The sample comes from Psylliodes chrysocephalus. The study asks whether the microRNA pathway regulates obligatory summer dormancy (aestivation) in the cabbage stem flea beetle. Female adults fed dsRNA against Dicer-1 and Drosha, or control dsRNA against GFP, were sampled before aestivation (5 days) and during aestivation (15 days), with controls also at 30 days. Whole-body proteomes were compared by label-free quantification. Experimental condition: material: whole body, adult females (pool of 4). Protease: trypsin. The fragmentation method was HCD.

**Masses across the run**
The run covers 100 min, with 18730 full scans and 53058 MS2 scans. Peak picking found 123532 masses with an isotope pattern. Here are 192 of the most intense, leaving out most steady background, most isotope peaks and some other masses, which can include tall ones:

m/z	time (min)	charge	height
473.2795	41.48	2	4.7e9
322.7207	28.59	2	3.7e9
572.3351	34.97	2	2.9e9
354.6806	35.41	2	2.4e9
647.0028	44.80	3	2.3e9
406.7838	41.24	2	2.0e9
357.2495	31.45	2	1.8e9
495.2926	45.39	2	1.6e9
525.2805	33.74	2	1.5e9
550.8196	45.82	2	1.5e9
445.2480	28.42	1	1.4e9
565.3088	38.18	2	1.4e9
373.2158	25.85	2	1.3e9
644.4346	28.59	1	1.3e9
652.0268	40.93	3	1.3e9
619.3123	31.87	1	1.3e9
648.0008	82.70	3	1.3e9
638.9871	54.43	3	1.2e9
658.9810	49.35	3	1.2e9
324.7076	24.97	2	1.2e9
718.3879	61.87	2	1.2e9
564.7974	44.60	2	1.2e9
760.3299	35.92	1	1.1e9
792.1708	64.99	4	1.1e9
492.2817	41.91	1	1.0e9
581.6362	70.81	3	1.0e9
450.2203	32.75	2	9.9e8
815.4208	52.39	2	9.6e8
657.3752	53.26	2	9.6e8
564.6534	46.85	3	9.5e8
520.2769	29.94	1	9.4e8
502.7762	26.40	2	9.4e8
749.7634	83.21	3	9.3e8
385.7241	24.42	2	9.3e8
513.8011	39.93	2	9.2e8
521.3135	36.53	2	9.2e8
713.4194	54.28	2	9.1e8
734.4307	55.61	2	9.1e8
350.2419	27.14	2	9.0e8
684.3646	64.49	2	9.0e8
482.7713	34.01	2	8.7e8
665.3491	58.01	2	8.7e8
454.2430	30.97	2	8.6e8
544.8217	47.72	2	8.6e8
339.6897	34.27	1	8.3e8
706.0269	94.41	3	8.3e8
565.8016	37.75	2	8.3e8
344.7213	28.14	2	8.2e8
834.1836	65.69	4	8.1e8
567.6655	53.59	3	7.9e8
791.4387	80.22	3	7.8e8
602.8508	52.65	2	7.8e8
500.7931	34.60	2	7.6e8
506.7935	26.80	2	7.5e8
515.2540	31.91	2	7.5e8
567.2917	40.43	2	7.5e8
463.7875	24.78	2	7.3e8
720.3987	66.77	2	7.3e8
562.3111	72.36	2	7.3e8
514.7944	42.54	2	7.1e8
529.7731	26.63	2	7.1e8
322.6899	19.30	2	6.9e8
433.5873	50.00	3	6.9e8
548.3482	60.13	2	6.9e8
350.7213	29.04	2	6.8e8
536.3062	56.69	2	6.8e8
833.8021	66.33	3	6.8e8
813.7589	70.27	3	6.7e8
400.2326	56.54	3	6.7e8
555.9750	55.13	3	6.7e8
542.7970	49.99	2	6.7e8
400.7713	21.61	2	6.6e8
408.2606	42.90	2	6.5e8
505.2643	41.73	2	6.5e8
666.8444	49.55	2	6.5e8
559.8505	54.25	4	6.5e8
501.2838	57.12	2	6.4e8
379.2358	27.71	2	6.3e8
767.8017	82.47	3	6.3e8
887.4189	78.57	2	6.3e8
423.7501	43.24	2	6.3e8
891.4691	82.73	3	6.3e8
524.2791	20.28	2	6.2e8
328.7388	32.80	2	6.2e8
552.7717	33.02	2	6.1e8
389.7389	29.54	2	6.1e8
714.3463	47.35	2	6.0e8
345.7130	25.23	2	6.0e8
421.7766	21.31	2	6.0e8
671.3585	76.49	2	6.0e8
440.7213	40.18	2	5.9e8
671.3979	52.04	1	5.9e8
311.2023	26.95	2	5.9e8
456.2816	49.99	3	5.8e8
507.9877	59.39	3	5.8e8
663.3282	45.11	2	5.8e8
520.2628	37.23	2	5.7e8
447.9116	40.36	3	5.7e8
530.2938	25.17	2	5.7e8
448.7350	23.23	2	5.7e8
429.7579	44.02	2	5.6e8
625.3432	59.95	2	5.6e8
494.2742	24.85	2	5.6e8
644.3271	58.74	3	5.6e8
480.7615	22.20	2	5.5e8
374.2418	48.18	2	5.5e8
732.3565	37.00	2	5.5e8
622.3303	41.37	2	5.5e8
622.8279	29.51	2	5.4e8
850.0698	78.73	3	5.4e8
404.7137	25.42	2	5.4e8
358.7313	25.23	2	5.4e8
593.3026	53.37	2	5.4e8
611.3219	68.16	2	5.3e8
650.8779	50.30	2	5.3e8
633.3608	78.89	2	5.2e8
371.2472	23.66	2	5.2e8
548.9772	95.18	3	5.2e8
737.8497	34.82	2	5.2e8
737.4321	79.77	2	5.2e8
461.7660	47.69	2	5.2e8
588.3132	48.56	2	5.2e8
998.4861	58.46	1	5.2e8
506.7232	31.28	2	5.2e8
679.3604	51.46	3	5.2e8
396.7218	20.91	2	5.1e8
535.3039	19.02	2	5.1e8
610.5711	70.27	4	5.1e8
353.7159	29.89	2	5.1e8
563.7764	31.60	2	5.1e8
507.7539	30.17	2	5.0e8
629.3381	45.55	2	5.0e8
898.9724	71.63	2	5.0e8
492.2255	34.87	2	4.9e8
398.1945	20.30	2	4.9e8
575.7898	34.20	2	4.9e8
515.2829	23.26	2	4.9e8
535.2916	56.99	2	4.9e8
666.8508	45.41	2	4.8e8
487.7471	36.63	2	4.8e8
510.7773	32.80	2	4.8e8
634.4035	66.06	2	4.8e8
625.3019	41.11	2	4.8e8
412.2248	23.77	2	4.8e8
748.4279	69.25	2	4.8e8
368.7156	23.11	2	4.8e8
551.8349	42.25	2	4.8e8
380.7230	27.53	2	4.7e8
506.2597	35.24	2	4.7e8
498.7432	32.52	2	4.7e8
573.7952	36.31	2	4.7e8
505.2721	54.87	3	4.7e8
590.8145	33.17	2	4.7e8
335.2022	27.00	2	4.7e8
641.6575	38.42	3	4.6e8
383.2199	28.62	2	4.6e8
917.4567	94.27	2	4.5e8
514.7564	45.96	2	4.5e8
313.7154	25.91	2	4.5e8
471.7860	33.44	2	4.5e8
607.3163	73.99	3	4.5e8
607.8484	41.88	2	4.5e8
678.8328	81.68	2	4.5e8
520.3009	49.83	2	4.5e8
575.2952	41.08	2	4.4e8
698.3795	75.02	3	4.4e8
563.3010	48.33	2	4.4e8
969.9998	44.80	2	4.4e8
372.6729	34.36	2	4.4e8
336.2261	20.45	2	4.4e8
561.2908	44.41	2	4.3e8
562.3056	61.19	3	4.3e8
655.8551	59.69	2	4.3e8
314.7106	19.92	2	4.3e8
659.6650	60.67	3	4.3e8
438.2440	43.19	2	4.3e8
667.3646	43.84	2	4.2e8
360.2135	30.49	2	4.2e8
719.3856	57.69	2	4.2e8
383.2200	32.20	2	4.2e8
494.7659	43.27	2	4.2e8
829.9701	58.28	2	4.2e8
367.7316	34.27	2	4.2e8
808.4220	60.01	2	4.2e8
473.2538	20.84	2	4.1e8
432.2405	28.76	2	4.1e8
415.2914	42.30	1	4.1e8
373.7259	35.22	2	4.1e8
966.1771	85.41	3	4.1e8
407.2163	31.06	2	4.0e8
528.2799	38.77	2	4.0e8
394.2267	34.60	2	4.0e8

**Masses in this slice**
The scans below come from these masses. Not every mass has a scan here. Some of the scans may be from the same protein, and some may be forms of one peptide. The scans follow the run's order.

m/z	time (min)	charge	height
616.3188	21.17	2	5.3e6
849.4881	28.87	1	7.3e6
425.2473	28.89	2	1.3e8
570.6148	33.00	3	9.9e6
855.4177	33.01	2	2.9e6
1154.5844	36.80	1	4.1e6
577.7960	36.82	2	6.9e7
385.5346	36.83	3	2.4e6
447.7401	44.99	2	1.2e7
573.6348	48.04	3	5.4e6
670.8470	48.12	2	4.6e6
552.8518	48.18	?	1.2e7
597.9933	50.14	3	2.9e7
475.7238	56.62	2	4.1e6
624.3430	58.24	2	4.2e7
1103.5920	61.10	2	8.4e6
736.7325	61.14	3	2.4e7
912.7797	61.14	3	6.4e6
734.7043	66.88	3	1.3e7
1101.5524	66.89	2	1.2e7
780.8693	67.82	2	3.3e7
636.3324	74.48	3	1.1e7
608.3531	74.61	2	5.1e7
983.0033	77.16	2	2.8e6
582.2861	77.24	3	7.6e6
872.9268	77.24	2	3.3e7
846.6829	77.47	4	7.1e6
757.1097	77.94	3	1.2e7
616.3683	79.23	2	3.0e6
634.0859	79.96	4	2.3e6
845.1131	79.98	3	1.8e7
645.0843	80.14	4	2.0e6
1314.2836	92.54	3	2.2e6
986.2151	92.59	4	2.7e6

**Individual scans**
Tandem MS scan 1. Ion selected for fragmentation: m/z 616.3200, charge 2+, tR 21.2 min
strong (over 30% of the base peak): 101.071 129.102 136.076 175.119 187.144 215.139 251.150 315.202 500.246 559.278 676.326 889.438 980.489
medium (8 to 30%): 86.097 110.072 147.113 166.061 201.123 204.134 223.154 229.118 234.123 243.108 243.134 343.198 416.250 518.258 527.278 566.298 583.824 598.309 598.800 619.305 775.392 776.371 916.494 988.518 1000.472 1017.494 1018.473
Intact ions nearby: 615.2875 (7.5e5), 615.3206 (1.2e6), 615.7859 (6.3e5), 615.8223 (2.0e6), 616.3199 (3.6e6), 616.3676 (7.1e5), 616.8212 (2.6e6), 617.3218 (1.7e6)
Annotation: 175.12 y1 | 518.26 y4 | 619.31 y5 | 676.33 y6 | 775.39 y7 | 889.44 y8 | 1017.49 y9 | 215.14 b2 | 343.20 b3 | 500.25 y4-H2O | 1000.47 y9-NH3 | 187.14 a2 | 315.20 a3 | 201.12 internal EV-CO | 229.12 internal EV | 243.11 internal QN | 86.10 Imm-L/I | 101.07 Imm-Q
Peptide candidates:
  TLQNVGTEVDR (confident, 99%)
From: Peptidase A1 domain-containing protein (PSYICH_LOCUS2317, A0A9P0CCU8)

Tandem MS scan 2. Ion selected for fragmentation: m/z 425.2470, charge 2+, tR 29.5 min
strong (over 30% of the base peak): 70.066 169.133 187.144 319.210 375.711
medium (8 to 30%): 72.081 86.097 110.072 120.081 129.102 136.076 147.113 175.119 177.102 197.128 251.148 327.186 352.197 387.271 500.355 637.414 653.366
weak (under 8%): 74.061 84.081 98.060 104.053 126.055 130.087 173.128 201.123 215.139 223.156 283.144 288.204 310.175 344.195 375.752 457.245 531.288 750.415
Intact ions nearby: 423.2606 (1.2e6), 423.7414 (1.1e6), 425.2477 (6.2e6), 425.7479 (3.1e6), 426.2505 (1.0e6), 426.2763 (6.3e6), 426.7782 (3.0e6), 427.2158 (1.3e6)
Annotation: 147.11 y1 | 310.18 y2 | 457.25 y3 | 653.37 y5 | 327.19 y5++ | 750.42 y6 | 375.71 y6++ | 197.13 b2 | 129.10 y1-H2O | 130.09 y1-NH3 | 169.13 a2 | 344.20 internal PVF | 70.07 Imm-P | 72.08 Imm-V | 84.08 Imm-K-NH3 | 120.08 Imm-F | 136.08 Imm-Y
Peptide candidates:
  VPPVFYK (confident, 98%)
From: Peptidase A1 domain-containing protein (PSYICH_LOCUS2317, A0A9P0CCU8)

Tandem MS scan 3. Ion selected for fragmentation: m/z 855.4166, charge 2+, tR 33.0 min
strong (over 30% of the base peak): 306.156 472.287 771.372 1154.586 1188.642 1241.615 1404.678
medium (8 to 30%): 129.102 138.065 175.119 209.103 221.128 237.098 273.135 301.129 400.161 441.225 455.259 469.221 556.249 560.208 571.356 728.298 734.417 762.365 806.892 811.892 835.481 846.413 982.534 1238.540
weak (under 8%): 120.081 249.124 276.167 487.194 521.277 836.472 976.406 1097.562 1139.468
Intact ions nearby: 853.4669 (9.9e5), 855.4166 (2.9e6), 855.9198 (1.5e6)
Annotation: 175.12 y1 | 276.17 y2 | 472.29 y4 | 571.36 y5 | 734.42 y6 | 982.53 y8 | 1097.56 y9 | 1154.59 y10 | 1241.62 y11 | 1404.68 y12 | 771.37 y13++ | 806.89 y14++ | 306.16 b3 | 469.22 b4 | 556.25 b5 | 728.30 b7 | 976.41 b9 | 1139.47 b10 | 1238.54 b11 | 455.26 y4-NH3 | 762.37 y13-H2O++ | 441.23 a4 | 846.41 parent-H2O++ | 209.10 internal AH | 221.13 internal FT-CO | 249.12 internal FT | 273.14 internal HY-CO | 301.13 internal HY | 120.08 Imm-F
Peptide candidates:
  PAHYSGDFTYVPVTR (confident, 99%)
From: Peptidase A1 domain-containing protein (PSYICH_LOCUS2317, A0A9P0CCU8)

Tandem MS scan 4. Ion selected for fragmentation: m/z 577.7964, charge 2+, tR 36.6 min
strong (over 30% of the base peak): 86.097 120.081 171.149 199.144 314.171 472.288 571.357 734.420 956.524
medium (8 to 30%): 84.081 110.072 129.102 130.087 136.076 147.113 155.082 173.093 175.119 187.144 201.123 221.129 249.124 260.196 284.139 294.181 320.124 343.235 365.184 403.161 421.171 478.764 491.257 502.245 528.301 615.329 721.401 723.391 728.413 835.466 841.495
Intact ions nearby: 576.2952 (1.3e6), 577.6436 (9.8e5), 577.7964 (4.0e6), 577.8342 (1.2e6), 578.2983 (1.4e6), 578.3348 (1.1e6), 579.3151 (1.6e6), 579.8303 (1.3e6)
Compared with scan 3, this peptide measures about 555.24 Da lighter. Recurring here: that scan's y1, y4, y5 and y6. Moved by the same mass: scan 3's b9 to 421.17 (b4 here).
Annotation: 175.12 y1 | 472.29 y4 | 571.36 y5 | 734.42 y6 | 835.47 y7 | 320.12 b3 | 421.17 b4 | 403.16 b4-H2O | 120.08 Imm-F | 136.08 Imm-Y
Peptide candidates:
  GDFTYVPVTR (confident, 99%)
From: Peptidase A1 domain-containing protein (PSYICH_LOCUS2317, A0A9P0CCU8)

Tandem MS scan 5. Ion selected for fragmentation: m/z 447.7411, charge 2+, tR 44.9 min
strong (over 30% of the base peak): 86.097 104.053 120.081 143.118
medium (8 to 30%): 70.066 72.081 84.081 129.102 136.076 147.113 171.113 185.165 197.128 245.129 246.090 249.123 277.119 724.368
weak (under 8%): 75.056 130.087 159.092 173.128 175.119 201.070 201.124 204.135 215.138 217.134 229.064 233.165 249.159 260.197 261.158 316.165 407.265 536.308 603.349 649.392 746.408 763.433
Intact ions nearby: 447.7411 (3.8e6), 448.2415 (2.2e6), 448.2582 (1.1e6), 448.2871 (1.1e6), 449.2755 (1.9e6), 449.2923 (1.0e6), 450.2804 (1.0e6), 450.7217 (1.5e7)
Annotation: 147.11 y1 | 260.20 y2 | 407.27 y3 | 536.31 y4 | 649.39 y5 | 763.43 y6 | 246.09 b2 | 129.10 y1-H2O | 130.09 y1-NH3 | 746.41 y6-NH3 | 229.06 b2-NH3 | 233.17 internal FL-CO | 249.12 internal EF-CO | 261.16 internal FL | 277.12 internal EF | 84.08 Imm-K-NH3 | 86.10 Imm-L/I | 104.05 Imm-M | 120.08 Imm-F
Peptide candidates:
  MNLEFLK (fairly confident, 95%)
From: Symplekin (PSYICH_LOCUS11577, A0A9P0D381)

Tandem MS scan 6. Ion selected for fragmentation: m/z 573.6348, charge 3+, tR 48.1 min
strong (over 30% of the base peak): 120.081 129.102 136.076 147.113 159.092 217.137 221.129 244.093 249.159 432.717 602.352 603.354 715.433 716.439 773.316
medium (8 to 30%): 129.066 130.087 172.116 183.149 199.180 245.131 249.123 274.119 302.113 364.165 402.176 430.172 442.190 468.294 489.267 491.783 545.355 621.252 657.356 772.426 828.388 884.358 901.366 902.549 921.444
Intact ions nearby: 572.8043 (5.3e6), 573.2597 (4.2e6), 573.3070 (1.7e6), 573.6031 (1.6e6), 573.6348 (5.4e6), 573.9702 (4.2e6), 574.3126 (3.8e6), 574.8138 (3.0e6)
Annotation: 147.11 y1 | 468.29 y4 | 657.36 y11++ | 828.39 b7 | 129.10 y1-H2O | 130.09 y1-NH3 | 249.16 a2 | 120.08 Imm-F | 136.08 Imm-Y
Peptide candidates:
  LYEHGVEYFLHAIK (fairly confident, 90%)
From: vesicle-fusing ATPase (PSYICH_LOCUS7546, A0A9P0CSH2)
Likely co-fragmented peptide: GADWIINEVK [z=2] - 129.07 b2 | 244.09 b3 | 430.17 b4 | 489.27 y4 | 602.35 y5 | 715.43 y6

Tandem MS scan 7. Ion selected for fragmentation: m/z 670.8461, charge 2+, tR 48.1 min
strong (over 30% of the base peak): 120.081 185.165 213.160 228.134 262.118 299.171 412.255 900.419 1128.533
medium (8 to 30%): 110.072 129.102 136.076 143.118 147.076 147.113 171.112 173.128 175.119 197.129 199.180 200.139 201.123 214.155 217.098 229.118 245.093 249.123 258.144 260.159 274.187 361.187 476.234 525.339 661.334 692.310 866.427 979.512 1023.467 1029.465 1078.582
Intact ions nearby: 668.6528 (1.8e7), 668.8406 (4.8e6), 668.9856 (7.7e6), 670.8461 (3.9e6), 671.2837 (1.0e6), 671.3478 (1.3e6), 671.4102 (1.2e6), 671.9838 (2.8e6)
Annotation: 175.12 y1 | 274.19 y2 | 900.42 y8 | 1029.47 y9 | 1128.53 y10 | 213.16 b2 | 185.17 a2 | 120.08 Imm-F | 136.08 Imm-Y
Peptide candidates:
  LVVEGSGYFDVR (fairly confident, 90%)
  FNVIYNIAEEK at M+1 (doubtful, 5%)
The fragments do not clearly separate these candidates.
From: Acireductone dioxygenase (PSYICH_LOCUS12705, A0A9P0GEC4)

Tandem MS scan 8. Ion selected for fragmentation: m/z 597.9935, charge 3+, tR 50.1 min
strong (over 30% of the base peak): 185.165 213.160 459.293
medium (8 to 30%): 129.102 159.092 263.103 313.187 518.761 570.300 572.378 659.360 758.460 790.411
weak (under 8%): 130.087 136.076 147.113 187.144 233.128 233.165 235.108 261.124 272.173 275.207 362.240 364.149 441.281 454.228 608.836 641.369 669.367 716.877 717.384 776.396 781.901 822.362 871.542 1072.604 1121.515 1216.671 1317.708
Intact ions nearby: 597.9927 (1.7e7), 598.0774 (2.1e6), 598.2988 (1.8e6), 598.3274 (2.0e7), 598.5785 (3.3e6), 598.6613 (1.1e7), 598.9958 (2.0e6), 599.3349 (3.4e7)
Annotation: 147.11 y1 | 275.21 y2 | 362.24 y3 | 459.29 y4 | 572.38 y5 | 758.46 y6 | 871.54 y7 | 1072.60 y9 | 1216.67 y11 | 608.84 y11++ | 1317.71 y12 | 659.36 y12++ | 716.88 y13++ | 790.41 y14++ | 213.16 b2 | 129.10 y1-H2O | 130.09 y1-NH3 | 441.28 y4-H2O | 781.90 y14-NH3++ | 185.17 a2 | 235.11 internal FD-CO | 263.10 internal FD | 313.19 internal PSK | 364.15 internal FDT | 159.09 Imm-W | 717.38 y13++ 13C
Peptide candidates:
  VIFDTGSSNLWIPSKK (confident, 99%)
From: Peptidase A1 domain-containing protein (PSYICH_LOCUS2317, A0A9P0CCU8)

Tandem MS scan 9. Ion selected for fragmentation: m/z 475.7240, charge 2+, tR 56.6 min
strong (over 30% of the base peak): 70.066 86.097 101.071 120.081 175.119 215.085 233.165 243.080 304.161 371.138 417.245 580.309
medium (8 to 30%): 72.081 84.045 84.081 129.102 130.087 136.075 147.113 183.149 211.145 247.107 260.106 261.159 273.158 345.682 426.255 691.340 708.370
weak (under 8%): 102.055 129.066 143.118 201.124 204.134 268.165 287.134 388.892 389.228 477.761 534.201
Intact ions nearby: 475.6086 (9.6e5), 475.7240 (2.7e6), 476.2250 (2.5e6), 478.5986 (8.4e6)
Annotation: 175.12 y1 | 304.16 y2 | 417.25 y3 | 580.31 y4 | 708.37 y5 | 243.08 b2 | 371.14 b3 | 534.20 b4 | 287.13 y2-NH3 | 691.34 y5-NH3 | 345.68 y5-H2O++ | 215.09 a2 | 72.08 Imm-V | 84.05 Imm-E-H2O | 86.10 Imm-L/I | 101.07 Imm-Q | 102.06 Imm-E | 136.08 Imm-Y
Peptide candidates:
  C[Pyro-carbamidomethyl]VQYLER (leaning, 75%)
From: vesicle-fusing ATPase (PSYICH_LOCUS7546, A0A9P0CSH2), if the peptide is right

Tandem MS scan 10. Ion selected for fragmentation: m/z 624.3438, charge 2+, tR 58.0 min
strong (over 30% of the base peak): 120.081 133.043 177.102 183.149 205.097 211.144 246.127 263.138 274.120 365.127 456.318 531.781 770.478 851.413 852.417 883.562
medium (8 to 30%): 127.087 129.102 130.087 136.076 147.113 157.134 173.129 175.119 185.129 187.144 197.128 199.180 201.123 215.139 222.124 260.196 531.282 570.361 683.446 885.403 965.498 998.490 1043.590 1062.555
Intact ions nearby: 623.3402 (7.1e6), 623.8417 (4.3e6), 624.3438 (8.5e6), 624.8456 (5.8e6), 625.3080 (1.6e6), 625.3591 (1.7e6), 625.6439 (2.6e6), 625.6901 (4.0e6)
Annotation: 147.11 y1 | 260.20 y2 | 456.32 y4 | 570.36 y5 | 683.45 y6 | 770.48 y7 | 883.56 y8 | 1043.59 y9 | 205.10 b2 | 365.13 b3 | 129.10 y1-H2O | 130.09 y1-NH3 | 177.10 a2 | 173.13 internal LS-CO | 197.13 internal PV | 201.12 internal LS | 246.13 internal C[Carbamidomethyl]L-CO | 274.12 internal C[Carbamidomethyl]L | 120.08 Imm-F | 133.04 Imm-C(cam)
Peptide candidates:
  GFC[Carbamidomethyl]LSINPVLK (confident, 99%)
From: Methyltransferase type 12 domain-containing protein (PSYICH_LOCUS7905, A0A9P0GBM7)

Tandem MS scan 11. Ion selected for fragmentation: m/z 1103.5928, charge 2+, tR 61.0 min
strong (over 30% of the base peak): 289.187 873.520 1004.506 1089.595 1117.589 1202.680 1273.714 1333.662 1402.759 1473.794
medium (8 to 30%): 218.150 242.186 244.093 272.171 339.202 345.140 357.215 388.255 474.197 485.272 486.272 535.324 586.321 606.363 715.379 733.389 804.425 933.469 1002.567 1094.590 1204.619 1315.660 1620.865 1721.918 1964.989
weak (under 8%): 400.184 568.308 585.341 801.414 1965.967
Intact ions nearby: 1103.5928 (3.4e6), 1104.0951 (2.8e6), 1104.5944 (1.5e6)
Annotation: 218.15 y2 | 289.19 y3 | 388.26 y4 | 535.32 y5 | 606.36 y6 | 873.52 y9 | 1002.57 y10 | 1089.60 y11 | 1202.68 y12 | 1273.71 y13 | 1402.76 y14 | 1473.79 y15 | 1620.87 y16 | 1721.92 y17 | 1964.99 y19 | 242.19 b2 | 357.22 b3 | 485.27 b4 | 586.32 b5 | 733.39 b6 | 804.43 b7 | 933.47 b8 | 1004.51 b9 | 1117.59 b10 | 1204.62 b11 | 1333.66 b12 | 339.20 b3-H2O | 568.31 b5-H2O | 715.38 b6-H2O | 1315.66 b12-H2O | 1094.59 parent-H2O++ | 244.09 internal DQ | 345.14 internal DQT | 486.27 internal PGLAF | 585.34 internal PGLAFV
Peptide candidates:
  IKDQTFAEAISEPGLAFVAAK (confident, 99%)
From: Peptidase A1 domain-containing protein (PSYICH_LOCUS2317, A0A9P0CCU8)

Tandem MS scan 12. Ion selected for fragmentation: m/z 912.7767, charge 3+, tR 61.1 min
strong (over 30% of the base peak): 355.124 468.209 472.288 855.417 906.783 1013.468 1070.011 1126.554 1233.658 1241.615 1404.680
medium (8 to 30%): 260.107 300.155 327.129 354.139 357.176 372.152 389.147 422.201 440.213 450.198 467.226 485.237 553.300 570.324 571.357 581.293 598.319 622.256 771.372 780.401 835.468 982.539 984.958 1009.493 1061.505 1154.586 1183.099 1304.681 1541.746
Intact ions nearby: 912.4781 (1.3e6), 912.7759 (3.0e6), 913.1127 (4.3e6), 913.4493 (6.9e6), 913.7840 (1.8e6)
Compared with scan 3, this peptide measures about 1026.49 Da heavier. Shared peaks include that scan's y4, y5, y8, y10, y11, y12 and y13++.
Annotation: 472.29 y4 | 571.36 y5 | 835.47 y7 | 982.54 y8 | 1154.59 y10 | 1241.62 y11 | 1404.68 y12 | 1541.75 y13 | 771.37 y13++ | 855.42 y15++ | 984.96 y18++ | 1013.47 y19++ | 1070.01 y20++ | 1126.55 y21++ | 1183.10 y22++ | 372.15 b4 | 485.24 b5 | 598.32 b6 | 1061.51 y20-NH3++ | 354.14 b4-H2O | 355.12 b4-NH3 | 467.23 b5-H2O | 468.21 b5-NH3 | 581.29 b6-NH3 | 1009.49 b11-H2O | 570.32 a6 | 906.78 parent-H2O+++ | 300.16 internal GEL | 357.18 internal GGEL
Peptide candidates:
  QGGELILGGSDPAHYSGDFTYVPVTR (confident, 99%)
From: Peptidase A1 domain-containing protein (PSYICH_LOCUS2317, A0A9P0CCU8)

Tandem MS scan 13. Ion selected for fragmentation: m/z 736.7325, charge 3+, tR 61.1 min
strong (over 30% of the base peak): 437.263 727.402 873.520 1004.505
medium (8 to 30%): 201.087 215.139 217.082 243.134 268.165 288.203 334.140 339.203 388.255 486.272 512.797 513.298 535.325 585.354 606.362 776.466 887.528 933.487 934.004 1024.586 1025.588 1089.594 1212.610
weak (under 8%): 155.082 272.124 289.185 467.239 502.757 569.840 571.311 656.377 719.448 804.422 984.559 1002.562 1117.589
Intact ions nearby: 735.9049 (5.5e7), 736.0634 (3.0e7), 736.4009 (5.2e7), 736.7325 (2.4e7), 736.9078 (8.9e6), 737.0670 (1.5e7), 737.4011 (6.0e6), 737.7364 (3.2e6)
Annotation: 289.19 y3 | 388.26 y4 | 535.33 y5 | 268.17 y5++ | 606.36 y6 | 719.45 y7 | 776.47 y8 | 873.52 y9 | 437.26 y9++ | 1002.56 y10 | 1089.59 y11 | 804.42 b7 | 467.24 b8++ | 1004.51 b9 | 502.76 b9++ | 1117.59 b10 | 984.56 y10-H2O | 339.20 b3-H2O | 155.08 internal PG | 201.09 internal AE | 217.08 internal SE | 272.12 internal AEA | 486.27 internal PGLAF
Peptide candidates:
  IKDQTFAEAISEPGLAFVAAK at M+2 (confident, 99%)
From: Peptidase A1 domain-containing protein (PSYICH_LOCUS2317, A0A9P0CCU8)

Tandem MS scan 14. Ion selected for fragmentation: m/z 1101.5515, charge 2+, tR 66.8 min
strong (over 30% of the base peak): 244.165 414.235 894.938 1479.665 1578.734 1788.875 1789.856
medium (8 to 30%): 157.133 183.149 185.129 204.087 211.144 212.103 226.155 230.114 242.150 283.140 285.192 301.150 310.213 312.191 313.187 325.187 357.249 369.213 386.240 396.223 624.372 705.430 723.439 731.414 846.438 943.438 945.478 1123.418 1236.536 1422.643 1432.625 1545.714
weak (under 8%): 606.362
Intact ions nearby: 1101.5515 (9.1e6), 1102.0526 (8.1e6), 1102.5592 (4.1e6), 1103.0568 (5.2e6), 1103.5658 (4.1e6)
Annotation: 244.17 y2 | 357.25 y3 | 731.41 y6 | 846.44 y7 | 1422.64 y12 | 1479.67 y13 | 1578.73 y14 | 1788.88 y16 | 894.94 y16++ | 185.13 b2 | 242.15 b3 | 313.19 b4 | 414.24 b5 | 624.37 b7 | 723.44 b8 | 226.16 y2-H2O | 396.22 b5-H2O | 606.36 b7-H2O | 705.43 b8-H2O | 157.13 a2 | 285.19 a4 | 386.24 a5 | 183.15 internal PI-CO | 211.14 internal PI | 212.10 internal GAT-H2O | 230.11 internal GAT | 310.21 internal PIV | 312.19 internal TPI
Peptide candidates:
  AIGATPIVGGEC[Carbamidomethyl]MVDC[Carbamidomethyl]TLIPK (confident, 99%)
From: Peptidase A1 domain-containing protein (PSYICH_LOCUS2317, A0A9P0CCU8)

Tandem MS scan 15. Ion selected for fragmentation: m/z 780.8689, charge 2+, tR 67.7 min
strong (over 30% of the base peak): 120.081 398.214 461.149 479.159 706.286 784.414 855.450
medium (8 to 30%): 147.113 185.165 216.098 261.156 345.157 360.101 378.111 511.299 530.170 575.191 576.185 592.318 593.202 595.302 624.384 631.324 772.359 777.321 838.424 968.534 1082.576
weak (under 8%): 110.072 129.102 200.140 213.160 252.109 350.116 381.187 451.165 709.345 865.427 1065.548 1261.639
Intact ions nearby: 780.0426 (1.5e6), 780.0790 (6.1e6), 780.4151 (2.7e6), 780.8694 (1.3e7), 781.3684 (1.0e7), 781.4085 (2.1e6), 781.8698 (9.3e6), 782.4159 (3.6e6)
Annotation: 147.11 y1 | 261.16 y2 | 398.21 y3 | 511.30 y4 | 624.38 y5 | 784.41 y6 | 855.45 y7 | 968.53 y8 | 1082.58 y9 | 592.32 y10++ | 378.11 b3 | 479.16 b4 | 593.20 b5 | 706.29 b6 | 777.32 b7 | 129.10 y1-H2O | 381.19 y3-NH3 | 838.42 y7-NH3 | 1065.55 y9-NH3 | 360.10 b3-H2O | 461.15 b4-H2O | 575.19 b5-H2O | 350.12 a3 | 451.17 a4 | 772.36 parent-NH3++ | 216.10 internal TN | 252.11 internal HN | 345.16 internal IAC[Carbamidomethyl] | 110.07 Imm-H | 120.08 Imm-F
Peptide candidates:
  C[Pyro-carbamidomethyl]SFTNIAC[Carbamidomethyl]LLHNK (leaning, 70%)
From: Peptidase A1 domain-containing protein (PSYICH_LOCUS2317, A0A9P0CCU8), if the peptide is right

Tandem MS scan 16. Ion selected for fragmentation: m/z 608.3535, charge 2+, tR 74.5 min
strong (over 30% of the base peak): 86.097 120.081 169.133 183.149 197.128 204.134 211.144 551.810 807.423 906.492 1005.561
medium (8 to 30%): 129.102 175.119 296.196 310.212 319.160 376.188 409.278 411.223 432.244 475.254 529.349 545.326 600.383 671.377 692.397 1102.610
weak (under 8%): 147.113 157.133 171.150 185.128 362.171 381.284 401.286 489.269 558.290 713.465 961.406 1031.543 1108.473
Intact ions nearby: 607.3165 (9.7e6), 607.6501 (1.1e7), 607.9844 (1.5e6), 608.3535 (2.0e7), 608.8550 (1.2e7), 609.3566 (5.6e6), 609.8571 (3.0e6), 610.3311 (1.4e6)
Annotation: 147.11 y1 | 204.13 y2 | 319.16 y3 | 432.24 y4 | 545.33 y5 | 692.40 y6 | 807.42 y7 | 906.49 y8 | 1005.56 y9 | 1102.61 y10 | 551.81 y10++ | 211.14 b2 | 310.21 b3 | 409.28 b4 | 671.38 b6 | 129.10 y1-H2O | 183.15 a2 | 381.28 a4 | 169.13 internal PV-CO | 197.13 internal PV | 296.20 internal PVV | 362.17 internal VDF | 376.19 internal DFI | 411.22 internal PVVD | 475.25 internal VDFI | 489.27 internal DFIL | 558.29 internal PVVDF | 86.10 Imm-L/I | 120.08 Imm-F
Peptide candidates:
  LPVVDFILN[Deamidated]GK (confident, 99%)
From: Peptidase A1 domain-containing protein (PSYICH_LOCUS2317, A0A9P0CCU8)

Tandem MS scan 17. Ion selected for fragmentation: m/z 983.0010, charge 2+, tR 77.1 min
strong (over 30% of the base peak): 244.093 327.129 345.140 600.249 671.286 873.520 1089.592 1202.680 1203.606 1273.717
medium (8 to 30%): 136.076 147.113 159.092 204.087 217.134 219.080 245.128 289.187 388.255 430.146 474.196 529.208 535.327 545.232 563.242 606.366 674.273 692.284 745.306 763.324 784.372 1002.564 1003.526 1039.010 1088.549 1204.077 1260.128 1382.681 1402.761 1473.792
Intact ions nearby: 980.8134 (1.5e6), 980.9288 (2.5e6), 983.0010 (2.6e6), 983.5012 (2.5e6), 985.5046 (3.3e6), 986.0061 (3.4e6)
Compared with scan 11, the neutral mass is about 241.18 Da lighter. Recurring here: scan 11's y6, y9, y10, y11, y12, y13, y14 and y15. Moved by the same mass: scan 11's b4 to 244.09 (b2 here), b5 to 345.14 (b3 here), b7 to 563.24 (b5 here), b8 to 692.28 (b6 here), b9 to 763.32 (b7 here).
Annotation: 147.11 y1 | 289.19 y3 | 388.26 y4 | 535.33 y5 | 606.37 y6 | 873.52 y9 | 1002.56 y10 | 1089.59 y11 | 1202.68 y12 | 1273.72 y13 | 1402.76 y14 | 1473.79 y15 | 244.09 b2 | 345.14 b3 | 563.24 b5 | 692.28 b6 | 763.32 b7 | 327.13 b3-H2O | 474.20 b4-H2O | 545.23 b5-H2O | 674.27 b6-H2O
Peptide candidates:
  DQTFAEAISEPGLAFVAAK (confident, 99%)
From: Peptidase A1 domain-containing protein (PSYICH_LOCUS2317, A0A9P0CCU8)

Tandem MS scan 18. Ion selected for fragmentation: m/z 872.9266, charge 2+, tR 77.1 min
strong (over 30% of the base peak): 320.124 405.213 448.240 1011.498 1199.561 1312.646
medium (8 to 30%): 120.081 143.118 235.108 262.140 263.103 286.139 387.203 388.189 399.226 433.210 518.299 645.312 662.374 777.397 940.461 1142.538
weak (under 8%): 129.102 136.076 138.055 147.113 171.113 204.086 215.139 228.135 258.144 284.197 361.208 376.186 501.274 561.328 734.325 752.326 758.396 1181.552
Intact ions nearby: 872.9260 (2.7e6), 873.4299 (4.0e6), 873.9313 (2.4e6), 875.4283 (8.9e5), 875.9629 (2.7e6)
Annotation: 147.11 y1 | 262.14 y2 | 361.21 y3 | 448.24 y4 | 561.33 y5 | 662.37 y6 | 777.40 y7 | 940.46 y8 | 1011.50 y9 | 1142.54 y10 | 1199.56 y11 | 1312.65 y12 | 263.10 b2 | 320.12 b3 | 433.21 b4 | 129.10 y1-H2O | 1181.55 y11-H2O | 235.11 a2 | 405.21 a4 | 143.12 internal GI-CO | 171.11 internal GI | 215.14 internal TI | 284.20 internal GIL | 286.14 internal DGI | 399.23 internal DGIL | 120.08 Imm-F | 136.08 Imm-Y
Peptide candidates:
  FDGILGMAYDTISVDK (confident, 99%)
From: Peptidase A1 domain-containing protein (PSYICH_LOCUS2317, A0A9P0CCU8)

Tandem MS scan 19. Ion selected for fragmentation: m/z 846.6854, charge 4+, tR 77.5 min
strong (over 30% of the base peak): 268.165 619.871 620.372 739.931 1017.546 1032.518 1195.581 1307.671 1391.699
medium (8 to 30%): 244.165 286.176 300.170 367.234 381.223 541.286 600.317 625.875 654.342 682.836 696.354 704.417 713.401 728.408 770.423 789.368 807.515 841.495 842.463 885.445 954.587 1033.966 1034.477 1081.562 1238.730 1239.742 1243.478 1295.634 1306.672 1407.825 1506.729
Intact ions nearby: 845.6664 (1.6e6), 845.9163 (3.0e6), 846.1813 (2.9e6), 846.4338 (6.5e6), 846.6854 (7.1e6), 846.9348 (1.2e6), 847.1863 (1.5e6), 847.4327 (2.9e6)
Annotation: 244.17 y2 | 381.22 y3 | 770.42 y6 | 885.45 y7 | 1032.52 y8 | 1195.58 y9 | 1391.70 y11 | 696.35 y11++ | 1506.73 y12 | 1033.97 y18++ | 807.52 b8 | 954.59 b9 | 1306.67 b24++ | 600.32 internal PGGQLF | 1034.48 y18++ 13C
Peptide candidates:
  LLKPGGQLFLTFGDETSADPVYFDFLEHPK at M+2 (fairly confident, 90%)
From: Methyltransferase type 12 domain-containing protein (PSYICH_LOCUS7905, A0A9P0GBM7)

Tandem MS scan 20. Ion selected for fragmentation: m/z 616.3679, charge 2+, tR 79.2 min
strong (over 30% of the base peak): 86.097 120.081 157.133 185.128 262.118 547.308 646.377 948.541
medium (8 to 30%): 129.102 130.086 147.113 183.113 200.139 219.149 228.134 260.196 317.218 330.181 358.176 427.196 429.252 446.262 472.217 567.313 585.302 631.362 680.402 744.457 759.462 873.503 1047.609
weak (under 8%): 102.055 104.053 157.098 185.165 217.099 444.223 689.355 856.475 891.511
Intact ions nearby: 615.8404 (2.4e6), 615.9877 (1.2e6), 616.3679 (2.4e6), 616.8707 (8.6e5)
Annotation: 147.11 y1 | 260.20 y2 | 631.36 y5 | 744.46 y6 | 891.51 y7 | 446.26 y7++ | 948.54 y8 | 1047.61 y9 | 185.13 b2 | 129.10 y1-H2O | 130.09 y1-NH3 | 873.50 y7-H2O | 157.13 a2 | 157.10 internal VG | 86.10 Imm-L/I | 102.06 Imm-E | 120.08 Imm-F
Peptide candidates:
  ALVGFIEELIK (confident, 99%)
From: Symplekin (PSYICH_LOCUS11577, A0A9P0D381)

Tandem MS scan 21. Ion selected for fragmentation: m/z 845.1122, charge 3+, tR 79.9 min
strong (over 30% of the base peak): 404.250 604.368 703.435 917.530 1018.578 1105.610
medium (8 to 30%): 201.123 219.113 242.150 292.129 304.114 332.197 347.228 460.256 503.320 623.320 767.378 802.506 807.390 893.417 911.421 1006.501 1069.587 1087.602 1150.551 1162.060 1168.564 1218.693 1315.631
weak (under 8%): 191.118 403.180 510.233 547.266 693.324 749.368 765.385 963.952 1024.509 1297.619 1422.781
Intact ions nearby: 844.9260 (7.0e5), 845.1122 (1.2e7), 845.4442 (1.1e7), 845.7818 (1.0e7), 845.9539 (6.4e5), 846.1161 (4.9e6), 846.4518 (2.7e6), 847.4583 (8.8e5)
Annotation: 347.23 y3 | 404.25 y4 | 503.32 y5 | 604.37 y6 | 703.44 y7 | 802.51 y8 | 917.53 y9 | 1018.58 y10 | 1105.61 y11 | 1218.69 y12 | 1422.78 y14 | 219.11 b2 | 332.20 b3 | 460.26 b4 | 623.32 b5 | 767.38 b7 | 911.42 b9 | 1024.51 b10 | 1168.56 b12 | 1315.63 b13 | 1087.60 y11-H2O | 749.37 b7-H2O | 893.42 b9-H2O | 1006.50 b10-H2O | 1150.55 b12-H2O | 1297.62 b13-H2O | 191.12 a2 | 201.12 internal SL | 242.15 internal IQ | 292.13 internal QY | 304.11 internal STD | 403.18 internal STDV
Peptide candidates:
  FAIQYGSGSLSGFLSTDVVTVGSLK (confident, 99%)
From: Peptidase A1 domain-containing protein (PSYICH_LOCUS2317, A0A9P0CCU8)

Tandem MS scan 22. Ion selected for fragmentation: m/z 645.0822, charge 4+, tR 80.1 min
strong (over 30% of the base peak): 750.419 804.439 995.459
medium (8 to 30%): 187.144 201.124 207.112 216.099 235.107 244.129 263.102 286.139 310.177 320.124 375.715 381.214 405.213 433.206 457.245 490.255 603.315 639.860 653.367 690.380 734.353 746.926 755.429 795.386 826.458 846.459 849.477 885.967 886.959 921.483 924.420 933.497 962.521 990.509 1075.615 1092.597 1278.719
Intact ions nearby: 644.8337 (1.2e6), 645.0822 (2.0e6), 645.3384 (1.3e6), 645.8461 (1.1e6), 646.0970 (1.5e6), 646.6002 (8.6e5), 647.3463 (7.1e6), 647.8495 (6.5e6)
Annotation: 310.18 y2 | 457.25 y3 | 653.37 y5 | 750.42 y6 | 375.72 y6++ | 849.48 y7 | 1092.60 y9 | 1278.72 y11 | 639.86 y11++ | 746.93 y13++ | 804.44 y14++ | 885.97 y15++ | 921.48 y16++ | 263.10 b2 | 320.12 b3 | 433.21 b4 | 603.32 b6 | 734.35 b7 | 235.11 a2 | 405.21 a4 | 201.12 internal IS | 244.13 internal DK | 286.14 internal DGI
Peptide candidates:
  FDGILGMAYDTISVDKVPPVFYK at M+2 (fairly confident, 90%)
From: Peptidase A1 domain-containing protein (PSYICH_LOCUS2317, A0A9P0CCU8)

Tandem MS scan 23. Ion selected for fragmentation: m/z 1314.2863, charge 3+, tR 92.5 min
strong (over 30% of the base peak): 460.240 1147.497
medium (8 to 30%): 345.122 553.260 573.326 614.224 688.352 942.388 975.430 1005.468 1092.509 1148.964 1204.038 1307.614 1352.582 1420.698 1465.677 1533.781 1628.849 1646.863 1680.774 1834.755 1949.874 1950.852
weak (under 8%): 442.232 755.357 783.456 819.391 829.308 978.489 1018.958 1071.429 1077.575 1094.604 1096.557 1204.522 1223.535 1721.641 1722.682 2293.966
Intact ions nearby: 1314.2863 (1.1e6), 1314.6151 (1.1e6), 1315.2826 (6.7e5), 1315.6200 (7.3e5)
Annotation: 460.24 y4 | 573.33 y5 | 688.35 y6 | 819.39 y7 | 1005.47 y8 | 1092.51 y9 | 1223.54 y10 | 1352.58 y11 | 1465.68 y12 | 1680.77 y15 | 1949.87 y18 | 975.43 y18++ | 1018.96 y19++ | 2293.97 y21 | 1147.50 y21++ | 1204.04 y22++ | 553.26 b6 | 978.49 b10 | 1077.58 b11 | 1307.61 b13 | 1420.70 b14 | 1533.78 b15 | 1646.86 b16 | 442.23 y4-H2O | 1628.85 b16-H2O | 345.12 internal PC[Carbamidomethyl]S | 614.22 internal PC[Carbamidomethyl]SPGD
Peptide candidates:
  GPSPVDPNTIVDDLLIPC[Carbamidomethyl]SPGDSGAIEMSWMDIPSEK at M+1 (confident, 99%)
From: vesicle-fusing ATPase (PSYICH_LOCUS7546, A0A9P0CSH2)

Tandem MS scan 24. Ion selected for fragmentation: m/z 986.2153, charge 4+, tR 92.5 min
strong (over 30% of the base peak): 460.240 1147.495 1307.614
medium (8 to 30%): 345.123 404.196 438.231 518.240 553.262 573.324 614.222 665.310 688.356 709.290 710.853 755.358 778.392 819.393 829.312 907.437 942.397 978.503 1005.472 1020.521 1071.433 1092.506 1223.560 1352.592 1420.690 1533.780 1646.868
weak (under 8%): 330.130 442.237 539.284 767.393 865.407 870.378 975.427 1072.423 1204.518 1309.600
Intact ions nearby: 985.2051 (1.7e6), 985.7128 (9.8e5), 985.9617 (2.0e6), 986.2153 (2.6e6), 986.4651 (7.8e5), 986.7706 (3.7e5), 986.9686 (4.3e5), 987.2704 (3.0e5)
Annotation: 460.24 y4 | 573.32 y5 | 688.36 y6 | 819.39 y7 | 1005.47 y8 | 1092.51 y9 | 1223.56 y10 | 1352.59 y11 | 975.43 y18++ | 1147.50 y21++ | 438.23 b5 | 553.26 b6 | 865.41 b9 | 1307.61 b13 | 1420.69 b14 | 1533.78 b15 | 1646.87 b16 | 330.13 internal VDD | 345.12 internal PC[Carbamidomethyl]S | 614.22 internal PC[Carbamidomethyl]SPGD
Peptide candidates:
  GPSPVDPNTIVDDLLIPC[Carbamidomethyl]SPGDSGAIEMSWMDIPSEK at M+2 (fairly confident, 90%)
From: vesicle-fusing ATPase (PSYICH_LOCUS7546, A0A9P0CSH2)

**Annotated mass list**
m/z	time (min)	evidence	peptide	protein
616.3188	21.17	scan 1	TLQNVGTEVDR	Peptidase A1 domain-containing protein (A0A9P0CCU8)
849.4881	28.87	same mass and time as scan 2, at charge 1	VPPVFYK	Peptidase A1 domain-containing protein (A0A9P0CCU8)
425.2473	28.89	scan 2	VPPVFYK	Peptidase A1 domain-containing protein (A0A9P0CCU8)
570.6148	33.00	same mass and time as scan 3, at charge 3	PAHYSGDFTYVPVTR	Peptidase A1 domain-containing protein (A0A9P0CCU8)
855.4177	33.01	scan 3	PAHYSGDFTYVPVTR	Peptidase A1 domain-containing protein (A0A9P0CCU8)
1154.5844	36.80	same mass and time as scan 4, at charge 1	GDFTYVPVTR	Peptidase A1 domain-containing protein (A0A9P0CCU8)
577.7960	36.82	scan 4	GDFTYVPVTR	Peptidase A1 domain-containing protein (A0A9P0CCU8)
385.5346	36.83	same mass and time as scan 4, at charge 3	GDFTYVPVTR	Peptidase A1 domain-containing protein (A0A9P0CCU8)
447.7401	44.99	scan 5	MNLEFLK	Symplekin (A0A9P0D381)
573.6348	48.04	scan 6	LYEHGVEYFLHAIK	vesicle-fusing ATPase (A0A9P0CSH2)
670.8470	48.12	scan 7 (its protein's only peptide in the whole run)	LVVEGSGYFDVR	Acireductone dioxygenase (A0A9P0GEC4) (rests on one peptide)
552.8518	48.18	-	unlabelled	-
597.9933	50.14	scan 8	VIFDTGSSNLWIPSKK	Peptidase A1 domain-containing protein (A0A9P0CCU8)
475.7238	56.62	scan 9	C[Pyro-carbamidomethyl]VQYLER (uncertain)	vesicle-fusing ATPase (A0A9P0CSH2), if the peptide is right
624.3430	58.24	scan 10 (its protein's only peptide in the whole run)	GFC[Carbamidomethyl]LSINPVLK	Methyltransferase type 12 domain-containing protein (A0A9P0GBM7) (rests on one peptide)
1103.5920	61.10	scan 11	IKDQTFAEAISEPGLAFVAAK	Peptidase A1 domain-containing protein (A0A9P0CCU8)
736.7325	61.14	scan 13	IKDQTFAEAISEPGLAFVAAK at M+2	Peptidase A1 domain-containing protein (A0A9P0CCU8)
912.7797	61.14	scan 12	QGGELILGGSDPAHYSGDFTYVPVTR	Peptidase A1 domain-containing protein (A0A9P0CCU8)
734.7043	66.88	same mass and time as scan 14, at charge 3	AIGATPIVGGEC[Carbamidomethyl]MVDC[Carbamidomethyl]TLIPK	Peptidase A1 domain-containing protein (A0A9P0CCU8)
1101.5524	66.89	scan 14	AIGATPIVGGEC[Carbamidomethyl]MVDC[Carbamidomethyl]TLIPK	Peptidase A1 domain-containing protein (A0A9P0CCU8)
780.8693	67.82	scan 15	C[Pyro-carbamidomethyl]SFTNIAC[Carbamidomethyl]LLHNK (uncertain)	Peptidase A1 domain-containing protein (A0A9P0CCU8), if the peptide is right
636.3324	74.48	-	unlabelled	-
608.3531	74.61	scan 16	LPVVDFILN[Deamidated]GK	Peptidase A1 domain-containing protein (A0A9P0CCU8)
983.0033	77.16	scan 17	DQTFAEAISEPGLAFVAAK	Peptidase A1 domain-containing protein (A0A9P0CCU8)
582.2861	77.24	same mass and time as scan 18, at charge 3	FDGILGMAYDTISVDK	Peptidase A1 domain-containing protein (A0A9P0CCU8)
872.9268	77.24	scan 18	FDGILGMAYDTISVDK	Peptidase A1 domain-containing protein (A0A9P0CCU8)
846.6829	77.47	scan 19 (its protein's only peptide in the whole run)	LLKPGGQLFLTFGDETSADPVYFDFLEHPK at M+2	Methyltransferase type 12 domain-containing protein (A0A9P0GBM7) (rests on one peptide)
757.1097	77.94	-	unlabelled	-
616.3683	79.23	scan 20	ALVGFIEELIK	Symplekin (A0A9P0D381)
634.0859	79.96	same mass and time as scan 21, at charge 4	FAIQYGSGSLSGFLSTDVVTVGSLK	Peptidase A1 domain-containing protein (A0A9P0CCU8)
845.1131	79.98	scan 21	FAIQYGSGSLSGFLSTDVVTVGSLK	Peptidase A1 domain-containing protein (A0A9P0CCU8)
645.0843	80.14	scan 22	FDGILGMAYDTISVDKVPPVFYK at M+2	Peptidase A1 domain-containing protein (A0A9P0CCU8)
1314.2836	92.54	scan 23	GPSPVDPNTIVDDLLIPC[Carbamidomethyl]SPGDSGAIEMSWMDIPSEK at M+1	vesicle-fusing ATPase (A0A9P0CSH2)
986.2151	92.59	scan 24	GPSPVDPNTIVDDLLIPC[Carbamidomethyl]SPGDSGAIEMSWMDIPSEK at M+2	vesicle-fusing ATPase (A0A9P0CSH2)

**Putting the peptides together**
- Scans 1, 2, 3, 4, 8, 11, 12, 13, 14, 16, 17, 18, 21 and 22: 13 peptides of Peptidase A1 domain-containing protein (PSYICH_LOCUS2317, A0A9P0CCU8). These scans cover residues 31-41, 81-96, 125-193, 217-242 and 289-320 of its 385 residues. Scan 15 may belong here too.
- Scans 5 and 20: 2 peptides of Symplekin (PSYICH_LOCUS11577, A0A9P0D381). These scans cover residues 69-79 and 684-690 of its 1070 residues.
- Scans 6, 23 and 24: 2 peptides of vesicle-fusing ATPase (PSYICH_LOCUS7546, A0A9P0CSH2). These scans cover residues 32-45 and 359-395 of its 436 residues. Scan 9 may belong here too.
- Scans 10 and 19: 2 peptides of Methyltransferase type 12 domain-containing protein (PSYICH_LOCUS7905, A0A9P0GBM7). These scans cover residues 130-159 and 213-223 of its 274 residues.